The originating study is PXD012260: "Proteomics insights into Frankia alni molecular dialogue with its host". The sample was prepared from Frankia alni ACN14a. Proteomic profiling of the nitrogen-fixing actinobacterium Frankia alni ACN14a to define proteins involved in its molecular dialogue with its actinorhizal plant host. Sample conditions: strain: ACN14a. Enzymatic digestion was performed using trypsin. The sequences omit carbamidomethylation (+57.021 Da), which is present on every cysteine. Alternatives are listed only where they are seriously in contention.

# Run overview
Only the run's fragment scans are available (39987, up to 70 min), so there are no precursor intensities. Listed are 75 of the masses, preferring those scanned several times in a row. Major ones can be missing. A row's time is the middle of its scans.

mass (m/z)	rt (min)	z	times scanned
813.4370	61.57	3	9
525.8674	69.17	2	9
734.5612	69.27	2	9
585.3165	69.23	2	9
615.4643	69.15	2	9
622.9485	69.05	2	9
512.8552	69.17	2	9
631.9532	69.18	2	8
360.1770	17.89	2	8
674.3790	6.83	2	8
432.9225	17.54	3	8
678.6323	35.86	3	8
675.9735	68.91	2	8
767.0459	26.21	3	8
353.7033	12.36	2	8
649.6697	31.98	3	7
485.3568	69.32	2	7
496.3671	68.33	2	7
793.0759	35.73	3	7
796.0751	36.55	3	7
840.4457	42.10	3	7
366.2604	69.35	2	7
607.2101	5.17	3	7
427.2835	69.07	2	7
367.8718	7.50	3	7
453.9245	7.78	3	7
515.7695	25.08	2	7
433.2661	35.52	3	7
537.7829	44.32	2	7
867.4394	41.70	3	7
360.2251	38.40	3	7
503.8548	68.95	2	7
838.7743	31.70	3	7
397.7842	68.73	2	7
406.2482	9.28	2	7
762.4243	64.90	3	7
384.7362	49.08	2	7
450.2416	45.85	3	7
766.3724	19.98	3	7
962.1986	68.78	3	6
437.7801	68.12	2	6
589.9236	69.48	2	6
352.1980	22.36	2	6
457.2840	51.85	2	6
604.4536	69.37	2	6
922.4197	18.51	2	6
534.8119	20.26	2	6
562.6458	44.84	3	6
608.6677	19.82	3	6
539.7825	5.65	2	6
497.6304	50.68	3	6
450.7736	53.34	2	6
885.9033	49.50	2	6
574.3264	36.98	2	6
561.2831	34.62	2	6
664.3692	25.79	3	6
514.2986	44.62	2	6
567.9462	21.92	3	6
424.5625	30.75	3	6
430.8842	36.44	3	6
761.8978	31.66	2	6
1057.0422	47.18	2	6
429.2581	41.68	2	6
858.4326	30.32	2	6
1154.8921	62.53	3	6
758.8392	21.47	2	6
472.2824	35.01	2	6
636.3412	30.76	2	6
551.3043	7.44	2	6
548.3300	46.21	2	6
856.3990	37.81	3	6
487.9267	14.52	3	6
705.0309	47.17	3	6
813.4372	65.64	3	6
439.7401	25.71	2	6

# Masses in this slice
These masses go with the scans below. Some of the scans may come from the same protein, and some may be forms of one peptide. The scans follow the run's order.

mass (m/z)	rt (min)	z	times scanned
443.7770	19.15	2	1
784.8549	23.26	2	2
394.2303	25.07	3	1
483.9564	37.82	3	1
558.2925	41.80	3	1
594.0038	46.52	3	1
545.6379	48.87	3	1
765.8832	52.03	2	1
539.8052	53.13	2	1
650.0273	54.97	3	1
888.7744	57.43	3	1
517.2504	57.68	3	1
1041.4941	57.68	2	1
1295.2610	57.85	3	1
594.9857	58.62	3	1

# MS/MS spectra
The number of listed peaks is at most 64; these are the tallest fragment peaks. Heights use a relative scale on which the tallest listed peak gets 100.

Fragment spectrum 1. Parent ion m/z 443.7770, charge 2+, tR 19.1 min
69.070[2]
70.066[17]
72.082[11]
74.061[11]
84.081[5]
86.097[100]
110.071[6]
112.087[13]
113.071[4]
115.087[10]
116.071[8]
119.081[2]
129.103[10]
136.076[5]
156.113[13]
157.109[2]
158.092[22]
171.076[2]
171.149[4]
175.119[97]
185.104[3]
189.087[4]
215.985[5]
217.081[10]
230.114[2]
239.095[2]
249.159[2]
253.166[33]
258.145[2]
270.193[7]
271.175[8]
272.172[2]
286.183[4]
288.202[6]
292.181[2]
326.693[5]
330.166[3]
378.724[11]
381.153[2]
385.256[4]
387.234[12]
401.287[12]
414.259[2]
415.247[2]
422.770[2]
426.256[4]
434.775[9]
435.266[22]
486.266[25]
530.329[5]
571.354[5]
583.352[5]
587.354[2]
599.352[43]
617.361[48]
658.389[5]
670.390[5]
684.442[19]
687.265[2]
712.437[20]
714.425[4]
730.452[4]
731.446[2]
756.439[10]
Peptide call: IRSELIR [95%]
Source protein: DNA binding protein (FRAAL2402, Q0RN42)
Ions assigned:
imm(L/I)	86.097
y1+	175.119
y5+	617.361
b5+	599.352
b2-NH3+	253.166
b4+	486.266
p-NH3++	435.266
y1-NH3+	158.092
b6+	712.437
a6+	684.442
imm(R-NH3)	112.087
y6++	387.234
y3+	401.287
y6-NH3++	378.724
int SE	217.081
y6-NH3+	756.439
p-H2O++	434.775
y2-NH3+	271.175
b2+	270.193
y2+	288.202
a5+	571.354
y4+	530.329
int SE-CO	189.087
int SEL	330.166
y1-H2O+	157.109

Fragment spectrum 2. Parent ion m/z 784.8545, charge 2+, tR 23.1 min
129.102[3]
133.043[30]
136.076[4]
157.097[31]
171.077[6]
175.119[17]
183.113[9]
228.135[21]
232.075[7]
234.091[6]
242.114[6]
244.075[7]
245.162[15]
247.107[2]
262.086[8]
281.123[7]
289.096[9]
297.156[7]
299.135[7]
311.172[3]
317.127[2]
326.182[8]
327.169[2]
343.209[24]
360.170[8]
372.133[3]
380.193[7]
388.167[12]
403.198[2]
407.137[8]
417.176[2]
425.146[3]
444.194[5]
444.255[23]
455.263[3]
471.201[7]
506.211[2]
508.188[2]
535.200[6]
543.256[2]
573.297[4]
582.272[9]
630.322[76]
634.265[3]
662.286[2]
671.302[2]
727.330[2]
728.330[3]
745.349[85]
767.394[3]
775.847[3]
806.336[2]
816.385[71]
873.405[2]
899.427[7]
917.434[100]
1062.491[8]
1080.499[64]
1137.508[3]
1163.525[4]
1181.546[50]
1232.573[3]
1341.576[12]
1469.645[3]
Peptide call: none found

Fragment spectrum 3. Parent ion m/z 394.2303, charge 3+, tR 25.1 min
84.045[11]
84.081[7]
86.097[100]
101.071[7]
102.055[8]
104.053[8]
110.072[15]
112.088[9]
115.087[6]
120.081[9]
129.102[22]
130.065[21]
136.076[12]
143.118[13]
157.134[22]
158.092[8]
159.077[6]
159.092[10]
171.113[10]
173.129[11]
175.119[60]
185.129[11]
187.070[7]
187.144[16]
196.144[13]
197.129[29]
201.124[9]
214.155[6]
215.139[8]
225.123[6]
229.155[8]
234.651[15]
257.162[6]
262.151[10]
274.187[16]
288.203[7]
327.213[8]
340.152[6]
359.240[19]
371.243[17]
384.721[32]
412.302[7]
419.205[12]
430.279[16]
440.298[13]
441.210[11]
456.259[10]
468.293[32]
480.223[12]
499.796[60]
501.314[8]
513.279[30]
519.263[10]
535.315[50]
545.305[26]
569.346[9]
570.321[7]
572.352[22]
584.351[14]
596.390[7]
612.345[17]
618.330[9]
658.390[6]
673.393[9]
Peptide call: RLADGVTPPVR [99%]
Source protein: tRNA (adenine(58)-N(1))-methyltransferase TrmI (FRAAL2867, Q0RLU3)
Ions assigned:
imm(L/I)	86.097
y1+	175.119
y4+	468.293
b5+	513.279
y3+	371.243
b6+	612.345
y2+	274.187
y4++	234.651
a6+	584.351
b4+	456.259
imm(R-NH3)	112.088
y5+	569.346
y1-NH3+	158.092
y2-NH3+	257.162

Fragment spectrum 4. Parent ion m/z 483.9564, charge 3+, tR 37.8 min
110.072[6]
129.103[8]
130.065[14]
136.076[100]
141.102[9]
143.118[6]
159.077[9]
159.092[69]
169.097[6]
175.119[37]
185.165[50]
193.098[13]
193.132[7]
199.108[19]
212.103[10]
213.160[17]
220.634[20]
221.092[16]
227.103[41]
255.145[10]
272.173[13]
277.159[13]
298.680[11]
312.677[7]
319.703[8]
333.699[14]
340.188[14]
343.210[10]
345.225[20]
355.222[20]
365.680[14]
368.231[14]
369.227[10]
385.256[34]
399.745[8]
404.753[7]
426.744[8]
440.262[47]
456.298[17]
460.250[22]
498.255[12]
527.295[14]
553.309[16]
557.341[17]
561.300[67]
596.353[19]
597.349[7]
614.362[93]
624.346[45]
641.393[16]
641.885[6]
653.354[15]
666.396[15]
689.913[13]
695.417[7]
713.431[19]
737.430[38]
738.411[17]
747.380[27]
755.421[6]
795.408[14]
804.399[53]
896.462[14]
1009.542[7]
Peptide call: APGRLEIVGTAPLR [99%]
Source protein: tetrahydrofolate synthase (folC, Q0RPH0)
Ions assigned:
y6+	614.362
b6+	624.346
b7+	737.430
y1+	175.119
y3+	385.256
y7+	713.431
y6-H2O+	596.353
y4+	456.298
y5+	557.341
int PGRLE	553.309
int PGRLEI	666.396
y3-NH3+	368.231
y13++	689.913
y6-H2O++	298.680
a2+	141.102
y3++	193.132
b6++	312.677
y7-H2O+	695.417
y8-H2O++	404.753
b2+	169.097
Further peaks fit a co-eluting peptide: IVPELTGPNSPAPR, 3+, precursor 483.27. Ions: b2+ 213.160, y2+ 272.173, y3+ 343.210, y4+ 440.262, y5+ 527.295, y8+ 795.408, y9+ 896.462, y10+ 1009.542

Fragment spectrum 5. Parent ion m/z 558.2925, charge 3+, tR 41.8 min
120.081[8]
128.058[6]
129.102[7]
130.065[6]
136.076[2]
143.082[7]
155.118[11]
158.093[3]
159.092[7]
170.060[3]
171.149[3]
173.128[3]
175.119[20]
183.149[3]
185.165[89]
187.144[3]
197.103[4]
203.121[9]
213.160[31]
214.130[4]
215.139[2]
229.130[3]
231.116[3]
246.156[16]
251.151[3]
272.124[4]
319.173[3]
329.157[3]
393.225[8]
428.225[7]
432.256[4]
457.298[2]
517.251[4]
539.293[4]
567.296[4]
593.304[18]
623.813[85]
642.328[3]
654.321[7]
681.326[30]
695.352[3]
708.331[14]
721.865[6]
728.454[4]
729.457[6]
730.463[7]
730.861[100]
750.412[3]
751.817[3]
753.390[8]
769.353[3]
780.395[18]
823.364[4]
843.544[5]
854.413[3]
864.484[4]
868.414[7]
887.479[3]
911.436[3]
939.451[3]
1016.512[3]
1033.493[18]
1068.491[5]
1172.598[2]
Peptide call: LVVDGRPIDDAEFAR [99%]
Source protein: tetrahydrofolate synthase (folC, Q0RPH0)
Ions assigned:
y13++	730.861
a2+	185.165
y11++	623.813
b2+	213.160
y12++	681.326
y1+	175.119
y14++	780.395
y9+	1033.493
y5+	593.304
y2+	246.156
y6+	708.331
imm(F)	120.081
y3+	393.225
int VDGR	428.225
y9++	517.251
y7+	823.364
int VDG	272.124
int GR	214.130
b11-H2O++	567.296
y1-NH3+	158.093
int DGR	329.157
y2-NH3+	229.130

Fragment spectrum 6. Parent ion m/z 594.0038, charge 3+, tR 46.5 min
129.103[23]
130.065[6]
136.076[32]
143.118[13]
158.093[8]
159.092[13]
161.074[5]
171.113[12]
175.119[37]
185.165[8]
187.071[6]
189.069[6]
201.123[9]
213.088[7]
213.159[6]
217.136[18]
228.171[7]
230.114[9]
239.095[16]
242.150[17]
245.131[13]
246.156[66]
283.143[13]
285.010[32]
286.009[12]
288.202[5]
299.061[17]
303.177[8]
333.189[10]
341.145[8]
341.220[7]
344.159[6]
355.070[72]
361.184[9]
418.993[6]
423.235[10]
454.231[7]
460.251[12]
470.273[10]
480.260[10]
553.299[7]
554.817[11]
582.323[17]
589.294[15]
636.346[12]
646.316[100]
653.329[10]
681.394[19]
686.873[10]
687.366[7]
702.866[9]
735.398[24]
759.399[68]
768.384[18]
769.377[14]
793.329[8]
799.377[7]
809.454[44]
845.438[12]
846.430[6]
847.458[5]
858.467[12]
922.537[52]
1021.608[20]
Peptide call: AGIVKPGADLVLGEVDAR [99%]
Source protein: tetrahydrofolate synthase (folC, Q0RPH0)
Ions assigned:
y6+	646.316
y7+	759.399
y2+	246.156
b10+	922.537
b9+	809.454
y1+	175.119
b11+	1021.608
b3+	242.150
y5+	589.294
int GI-CO	143.118
int GI	171.113
y4+	460.251
y8+	858.467
y3+	361.184
int IV-CO	185.165
y1-NH3+	158.093
int PGAD	341.145
b4+	341.220
int PGADL	454.231
int VK	228.171
int PGADLV	553.299
int IV	213.159
y3-NH3+	344.159
int AD	187.071

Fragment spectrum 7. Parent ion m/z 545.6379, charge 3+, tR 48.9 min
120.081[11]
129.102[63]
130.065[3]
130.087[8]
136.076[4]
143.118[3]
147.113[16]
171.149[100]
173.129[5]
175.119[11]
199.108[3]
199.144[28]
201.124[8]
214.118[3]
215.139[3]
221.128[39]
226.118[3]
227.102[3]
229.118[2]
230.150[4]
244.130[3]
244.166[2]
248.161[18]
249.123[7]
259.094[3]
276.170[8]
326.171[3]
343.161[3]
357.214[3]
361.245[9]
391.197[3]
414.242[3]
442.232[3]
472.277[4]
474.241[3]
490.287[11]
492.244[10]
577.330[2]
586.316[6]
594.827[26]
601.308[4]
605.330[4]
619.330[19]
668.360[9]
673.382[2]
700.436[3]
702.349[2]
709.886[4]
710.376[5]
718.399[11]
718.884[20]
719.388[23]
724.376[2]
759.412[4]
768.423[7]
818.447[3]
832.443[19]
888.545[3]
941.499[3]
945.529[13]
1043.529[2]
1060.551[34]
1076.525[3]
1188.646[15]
Peptide call: VVTFKDINVEELTK [99%]
Source protein: Protein often found in Actinomycetes clustered with signal peptidase and/or RNaseHII (FRAAL5786, Q0RDP8)
Ions assigned:
a2+	171.149
y1-H2O+	129.102
int TF-CO	221.128
y9+	1060.551
b2+	199.144
y10++	594.827
y12++ M+1	719.388
y12++	718.884
y5+	619.330
y7+	832.443
y2+	248.161
y1+	147.113
y10+	1188.646
y8+	945.529
imm(F)	120.081
y4+	490.287
y6+	718.399
int TFKD	492.244
y3+	361.245
y11++	668.360
int FK	276.170
y1-NH3+	130.087
int VT	201.124
y13++	768.423
int TF	249.123
y10-NH3++	586.316
y12-NH3++	710.376
int VT-CO	173.129
y12-H2O++	709.886
y2-H2O+	230.150
y13-H2O++	759.412
y4-H2O+	472.277
int LT	215.139
int DIN	343.161
int DINV	442.232
int KD	244.130
int FKD	391.197
int KDI	357.214
int EE	259.094
int NV	214.118
y9-NH3+	1043.529
int DI	229.118

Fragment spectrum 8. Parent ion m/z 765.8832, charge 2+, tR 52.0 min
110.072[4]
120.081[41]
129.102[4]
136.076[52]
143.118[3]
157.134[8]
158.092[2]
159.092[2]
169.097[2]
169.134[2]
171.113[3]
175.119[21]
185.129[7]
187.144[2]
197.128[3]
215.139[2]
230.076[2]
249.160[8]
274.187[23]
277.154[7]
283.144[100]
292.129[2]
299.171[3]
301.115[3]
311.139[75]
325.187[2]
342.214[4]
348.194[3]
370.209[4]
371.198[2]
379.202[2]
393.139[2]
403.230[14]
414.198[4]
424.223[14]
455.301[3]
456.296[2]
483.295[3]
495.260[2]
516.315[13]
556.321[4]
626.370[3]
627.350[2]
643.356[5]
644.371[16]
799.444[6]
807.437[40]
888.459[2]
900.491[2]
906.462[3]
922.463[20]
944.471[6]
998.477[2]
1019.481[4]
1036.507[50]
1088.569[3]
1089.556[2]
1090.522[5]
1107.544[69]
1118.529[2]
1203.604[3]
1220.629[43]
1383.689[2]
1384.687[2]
Peptide call: FYLANDYQIEVR [99%]
Source protein: Protein often found in Actinomycetes clustered with signal peptidase and/or RNaseHII (FRAAL5786, Q0RDP8)
Ions assigned:
a2+	283.144
b2+	311.139
y9+	1107.544
imm(Y)	136.076
y8+	1036.507
y10+	1220.629
imm(F)	120.081
y6+	807.437
y2+	274.187
y1+	175.119
y7+	922.463
y5+	644.371
y3+	403.230
b3+	424.223
y4+	516.315
int YL-CO	249.160
int LA-CO	157.134
int LA	185.129
int YL	277.154
y9-NH3+	1090.522
y8-NH3+	1019.481
int LAND	414.198
y10-NH3+	1203.604
int LAN	299.171
int AND	301.115
int YLA	348.194
int ND	230.076
y5-NH3+	627.350
int YQ	292.129
b4+	495.260
int NDY	393.139
y11+ M+1	1384.687
y1-NH3+	158.092
y11+	1383.689

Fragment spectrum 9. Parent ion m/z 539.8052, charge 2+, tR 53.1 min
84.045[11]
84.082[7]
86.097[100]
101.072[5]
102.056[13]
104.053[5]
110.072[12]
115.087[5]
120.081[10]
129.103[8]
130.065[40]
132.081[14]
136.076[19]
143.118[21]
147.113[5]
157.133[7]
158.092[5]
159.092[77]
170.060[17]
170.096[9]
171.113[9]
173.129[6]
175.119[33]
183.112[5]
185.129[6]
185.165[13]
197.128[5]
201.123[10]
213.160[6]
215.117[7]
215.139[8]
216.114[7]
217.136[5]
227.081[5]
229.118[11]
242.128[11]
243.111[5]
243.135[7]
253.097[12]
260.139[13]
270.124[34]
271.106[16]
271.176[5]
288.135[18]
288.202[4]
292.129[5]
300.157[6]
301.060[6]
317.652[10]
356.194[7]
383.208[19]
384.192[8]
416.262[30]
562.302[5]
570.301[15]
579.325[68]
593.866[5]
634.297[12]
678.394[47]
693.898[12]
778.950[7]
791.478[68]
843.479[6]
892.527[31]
Peptide call: WTLVYGALR [99%]
Source protein: tetrahydrofolate synthase (folC, Q0RPH0)
Ions assigned:
imm(L/I)	86.097
imm(W)	159.092
y7+	791.478
y5+	579.325
y6+	678.394
b2-H2O+	270.124
y1+	175.119
y8+	892.527
y4+	416.262
imm(Y)	136.076
b3-H2O+	383.208
b2+	288.135
a2+	260.139
int LV-CO	185.165
int TL	215.139
int AL-CO	157.133
int AL	185.129
int LV	213.160
int YGA	292.129
y2-NH3+	271.176
y5-NH3+	562.302
y1-NH3+	158.092
int TL-H2O	197.128
y2+	288.202

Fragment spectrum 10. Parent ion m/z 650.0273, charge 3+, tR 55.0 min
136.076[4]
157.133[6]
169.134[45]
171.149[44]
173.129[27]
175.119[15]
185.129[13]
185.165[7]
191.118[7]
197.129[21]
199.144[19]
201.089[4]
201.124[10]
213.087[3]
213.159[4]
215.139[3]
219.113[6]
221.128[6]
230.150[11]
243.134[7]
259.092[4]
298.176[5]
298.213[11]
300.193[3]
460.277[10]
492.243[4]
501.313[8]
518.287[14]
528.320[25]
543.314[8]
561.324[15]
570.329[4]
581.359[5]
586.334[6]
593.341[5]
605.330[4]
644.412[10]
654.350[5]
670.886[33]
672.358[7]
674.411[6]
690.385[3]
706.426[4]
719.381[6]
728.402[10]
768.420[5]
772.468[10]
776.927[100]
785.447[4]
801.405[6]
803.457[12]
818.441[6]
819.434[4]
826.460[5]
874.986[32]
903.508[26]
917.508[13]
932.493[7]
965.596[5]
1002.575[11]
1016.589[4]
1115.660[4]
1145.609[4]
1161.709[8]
Against scan 7, the neutral mass is about 313.17 Da heavier. Shared peaks include scan 7's b2+. Shifted by that mass: scan 7's y1+ to 460.277 (y4+ here), y2+ to 561.324 (y5+ here), y3+ to 674.411 (y6+ here), y5+ to 932.493 (y8+ here).
Peptide call: VVTFKDINVEELTKAEL [99%]
Source protein: Protein often found in Actinomycetes clustered with signal peptidase and/or RNaseHII (FRAAL5786, Q0RDP8)
Ions assigned:
a2+	171.149
b2+	199.144
y5+	561.324
b8+	917.508
b7+	803.457
y4+	460.277
y5-H2O+	543.314
y8+	932.493
y2-H2O+	243.134
y6+	674.411
b7-H2O+	785.447
int TFKD	492.243
b9+	1016.589
b10+	1145.609
b3+	300.193
b6+	690.385
Further peaks fit a co-eluting peptide: LALVMQGSLLVR, 2+, precursor 650.39. Ions: y1+ 175.119, b2+ 185.129, b3+ 298.213, b5+ 528.320, y6+ 644.412, y7+ 772.468, y8+ 903.508, y9+ 1002.575, y10+ 1115.660

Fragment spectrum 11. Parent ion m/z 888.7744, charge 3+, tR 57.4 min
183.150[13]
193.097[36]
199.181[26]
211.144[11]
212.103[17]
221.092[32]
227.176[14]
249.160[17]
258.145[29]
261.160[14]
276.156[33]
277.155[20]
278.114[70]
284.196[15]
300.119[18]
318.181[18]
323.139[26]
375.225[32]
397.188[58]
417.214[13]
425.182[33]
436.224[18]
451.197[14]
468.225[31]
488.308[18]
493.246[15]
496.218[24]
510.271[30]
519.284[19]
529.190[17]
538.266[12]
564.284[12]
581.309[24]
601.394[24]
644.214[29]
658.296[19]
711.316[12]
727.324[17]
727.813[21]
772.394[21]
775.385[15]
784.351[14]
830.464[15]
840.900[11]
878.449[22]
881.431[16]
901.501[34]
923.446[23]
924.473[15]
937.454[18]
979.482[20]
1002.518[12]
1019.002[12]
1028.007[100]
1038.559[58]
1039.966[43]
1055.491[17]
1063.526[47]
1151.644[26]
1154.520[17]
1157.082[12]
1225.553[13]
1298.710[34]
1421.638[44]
Peptide call: GYGFIAPSDGGDDIFLHANDLLVEK at M+1 [99%]
Source protein: DNA binding protein (FRAAL2402, Q0RN42)
Ions assigned:
y19++	1028.007
b3+	278.114
a4+	397.188
y9+	1038.559
y20++	1063.526
a2+	193.097
y8+	901.501
y11+	1298.710
b4+	425.182
y2+	276.156
b2+	221.092
y3+	375.225
a5+	510.271
y2-H2O+	258.145
y10+	1151.644
int LL-CO	199.181
y5+	601.394
y16++	878.449
y18++	979.482
int GFI	318.181
int PSD	300.119
y4+	488.308
int PSDGGD	529.190
b8-H2O+	775.385
y7+	830.464
int LL	227.176
int FI	261.160
y19-H2O++	1019.002
b5+	538.266

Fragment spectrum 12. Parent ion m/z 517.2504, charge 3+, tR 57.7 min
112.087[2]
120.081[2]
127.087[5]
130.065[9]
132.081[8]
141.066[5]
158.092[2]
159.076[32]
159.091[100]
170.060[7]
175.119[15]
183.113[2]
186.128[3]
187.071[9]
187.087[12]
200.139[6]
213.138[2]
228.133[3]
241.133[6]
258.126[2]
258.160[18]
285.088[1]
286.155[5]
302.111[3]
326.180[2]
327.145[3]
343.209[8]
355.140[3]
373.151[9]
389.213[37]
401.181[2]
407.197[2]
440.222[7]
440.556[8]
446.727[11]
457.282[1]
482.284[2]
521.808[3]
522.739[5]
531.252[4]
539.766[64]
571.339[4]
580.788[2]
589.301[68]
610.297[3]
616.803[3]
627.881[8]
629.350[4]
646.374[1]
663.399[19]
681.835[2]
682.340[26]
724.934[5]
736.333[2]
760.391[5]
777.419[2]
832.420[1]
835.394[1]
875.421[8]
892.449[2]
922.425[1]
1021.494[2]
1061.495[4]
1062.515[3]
Peptide call: DAWVWDMFRPAR [99%]
Source protein: Protein often found in Actinomycetes clustered with signal peptidase and/or RNaseHII (FRAAL5786, Q0RDP8)
Ions assigned:
imm(W)	159.091
y9++	589.301
y8++	539.766
y6++	389.213
a2+	159.076
y10++	682.340
int WV-CO	258.160
y1+	175.119
y7++	446.727
b3+	373.151
b2+	187.071
y3+	343.209
y7-NH3+	875.421
int WV	286.155
y6-NH3+	760.391
y8-NH3++	531.252
y5-NH3+	629.350
y8-NH3+	1061.495
b3-H2O+	355.140
int WD	302.111
imm(F)	120.081
y4-NH3+	482.284
imm(R-NH3)	112.087
y7+	892.449
int VWD	401.181
y1-NH3+	158.092
y6+	777.419
int AW	258.126
y9-NH3++	580.788
y3-NH3+	326.180
y5+	646.374

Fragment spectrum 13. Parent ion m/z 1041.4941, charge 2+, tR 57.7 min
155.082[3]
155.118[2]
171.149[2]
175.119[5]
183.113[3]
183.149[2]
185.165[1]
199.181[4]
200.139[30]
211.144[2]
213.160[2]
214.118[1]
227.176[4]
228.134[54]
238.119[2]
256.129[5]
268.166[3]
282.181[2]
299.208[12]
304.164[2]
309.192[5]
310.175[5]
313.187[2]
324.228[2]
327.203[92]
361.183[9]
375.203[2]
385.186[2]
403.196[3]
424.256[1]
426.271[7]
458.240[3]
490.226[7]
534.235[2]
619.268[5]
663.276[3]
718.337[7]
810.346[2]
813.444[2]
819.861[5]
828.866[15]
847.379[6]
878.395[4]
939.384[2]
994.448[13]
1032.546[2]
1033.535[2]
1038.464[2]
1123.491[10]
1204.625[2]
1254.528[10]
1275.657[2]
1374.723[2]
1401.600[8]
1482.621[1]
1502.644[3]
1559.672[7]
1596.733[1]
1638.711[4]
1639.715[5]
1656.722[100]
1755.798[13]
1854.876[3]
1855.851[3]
Peptide call: NLVVPGTFMEFEVEEGER [99%]
Source protein: DNA binding protein (FRAAL2402, Q0RN42)
Ions assigned:
y14+	1656.722
b3+	327.203
b2+	228.134
a2+	200.139
y14++	828.866
y8+	994.448
y15+	1755.798
a3+	299.208
y10+	1254.528
y9+	1123.491
y3+	361.183
y11+	1401.600
y13+	1559.672
y6+	718.337
b4+	426.271
y4+	490.226
y7+	847.379
y14-H2O+ M+1	1639.715
b3-NH3+	310.175
int PGT	256.129
y5+	619.268
y14-H2O++	819.861
b3-H2O+	309.192
y1+	175.119
y14-H2O+	1638.711
y15++	878.395
y12+	1502.644
int PG	155.082
int PGTF	403.196
int PGT-H2O	238.119
int PGTFM	534.235
int LV	213.160
y2+	304.164
int LV-CO	185.165

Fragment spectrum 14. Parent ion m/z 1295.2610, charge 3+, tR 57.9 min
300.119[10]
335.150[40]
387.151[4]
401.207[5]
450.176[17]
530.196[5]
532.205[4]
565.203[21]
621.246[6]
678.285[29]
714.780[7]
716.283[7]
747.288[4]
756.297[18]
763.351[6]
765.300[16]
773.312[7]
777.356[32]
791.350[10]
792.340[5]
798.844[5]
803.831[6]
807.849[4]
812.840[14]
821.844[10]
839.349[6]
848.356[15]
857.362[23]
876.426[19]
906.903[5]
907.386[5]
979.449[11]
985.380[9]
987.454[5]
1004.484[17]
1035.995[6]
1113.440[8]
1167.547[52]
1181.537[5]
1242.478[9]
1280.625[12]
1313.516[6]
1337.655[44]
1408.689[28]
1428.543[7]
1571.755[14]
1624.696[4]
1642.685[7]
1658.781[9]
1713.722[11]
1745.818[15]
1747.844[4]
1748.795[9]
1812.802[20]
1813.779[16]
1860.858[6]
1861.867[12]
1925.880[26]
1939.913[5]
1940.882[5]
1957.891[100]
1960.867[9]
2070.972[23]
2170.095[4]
Peptide call: no peptide assigned

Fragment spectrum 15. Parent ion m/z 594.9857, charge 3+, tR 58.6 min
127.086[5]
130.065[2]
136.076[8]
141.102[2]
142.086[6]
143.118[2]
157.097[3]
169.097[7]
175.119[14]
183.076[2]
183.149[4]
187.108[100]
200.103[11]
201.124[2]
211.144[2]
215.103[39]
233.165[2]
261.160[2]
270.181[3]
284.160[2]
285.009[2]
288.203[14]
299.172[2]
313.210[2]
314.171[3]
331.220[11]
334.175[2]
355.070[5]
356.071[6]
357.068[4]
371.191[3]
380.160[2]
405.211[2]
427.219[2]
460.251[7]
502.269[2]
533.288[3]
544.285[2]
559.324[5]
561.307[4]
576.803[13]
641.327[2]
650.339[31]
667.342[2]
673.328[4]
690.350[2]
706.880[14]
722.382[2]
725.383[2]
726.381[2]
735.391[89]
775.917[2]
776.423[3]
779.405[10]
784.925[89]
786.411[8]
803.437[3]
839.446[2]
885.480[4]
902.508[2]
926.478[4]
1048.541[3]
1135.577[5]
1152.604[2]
Peptide call: DVVGLFSYVIETERR [99%]
Source protein: Protein often found in Actinomycetes clustered with signal peptidase and/or RNaseHII (FRAAL5786, Q0RDP8)
Ions assigned:
a2+	187.108
y13++	784.925
y12++	735.391
b2+	215.103
y10++	650.339
y1+	175.119
y11++	706.880
y9++	576.803
y2+	331.220
imm(Y)	136.076
y6-NH3+	786.411
y9-NH3+	1135.577
y7-NH3+	885.480
y4+	561.307
y5-NH3+	673.328
y6+	803.437
y8-NH3+	1048.541
y13-H2O++ M+1	776.423
int VGL	270.181
b4+	371.191
y8++	533.288
b3+	314.171
int VG	157.097
y13-H2O++	775.917
y7+	902.508
y12-H2O++	726.381
y2-H2O+	313.210
int GLFS	405.211
y4-NH3+	544.285
y9+	1152.604
y10-H2O++	641.327
int LF-CO	233.165
y5+	690.350
int LF	261.160
Further peaks fit a co-eluting peptide: AQVPLSEMFGYVGDLR, 3+, precursor 594.63. Ions: b2+ 200.103, y2+ 288.203, b3+ 299.172, y4+ 460.251, y5+ 559.324, y6+ 722.382, b7+ 725.383, y7+ 779.405, y8+ 926.478

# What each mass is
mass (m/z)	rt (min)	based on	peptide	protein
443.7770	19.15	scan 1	IRSELIR	DNA binding protein (Q0RN42)
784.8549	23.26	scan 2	unknown	-
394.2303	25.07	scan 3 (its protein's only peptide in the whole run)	RLADGVTPPVR	tRNA (adenine(58)-N(1))-methyltransferase TrmI (Q0RLU3) (rests on one peptide)
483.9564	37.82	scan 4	APGRLEIVGTAPLR	folC
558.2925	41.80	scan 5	LVVDGRPIDDAEFAR	folC
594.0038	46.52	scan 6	AGIVKPGADLVLGEVDAR	folC
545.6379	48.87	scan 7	VVTFKDINVEELTK	Protein often found in Actinomycetes clustered with signal peptidase and/or RNaseHII (Q0RDP8)
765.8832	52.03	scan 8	FYLANDYQIEVR	Protein often found in Actinomycetes clustered with signal peptidase and/or RNaseHII (Q0RDP8)
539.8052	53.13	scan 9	WTLVYGALR	folC
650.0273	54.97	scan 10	VVTFKDINVEELTKAEL	Protein often found in Actinomycetes clustered with signal peptidase and/or RNaseHII (Q0RDP8)
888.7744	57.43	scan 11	GYGFIAPSDGGDDIFLHANDLLVEK at M+1	DNA binding protein (Q0RN42)
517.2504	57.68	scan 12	DAWVWDMFRPAR	Protein often found in Actinomycetes clustered with signal peptidase and/or RNaseHII (Q0RDP8)
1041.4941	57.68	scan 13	NLVVPGTFMEFEVEEGER	DNA binding protein (Q0RN42)
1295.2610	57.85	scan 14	unknown	-
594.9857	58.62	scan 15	DVVGLFSYVIETERR	Protein often found in Actinomycetes clustered with signal peptidase and/or RNaseHII (Q0RDP8)

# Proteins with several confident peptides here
- Scans 1, 11 and 13: 3 peptides of DNA binding protein (FRAAL2402, Q0RN42). These scans cover residues 14-56 and 121-127 of its 137 residues.
- Scans 4, 5, 6 and 9: 4 peptides of tetrahydrofolate synthase (folC, Q0RPH0). These scans cover residues 93-107, 190-207, 295-308 and 335-343 of its 430 residues.
- Scans 7, 8, 10, 12 and 15: 5 peptides of Protein often found in Actinomycetes clustered with signal peptidase and/or RNaseHII (FRAAL5786, Q0RDP8). These scans cover residues 23-49, 64-75 and 82-98 of its 98 residues.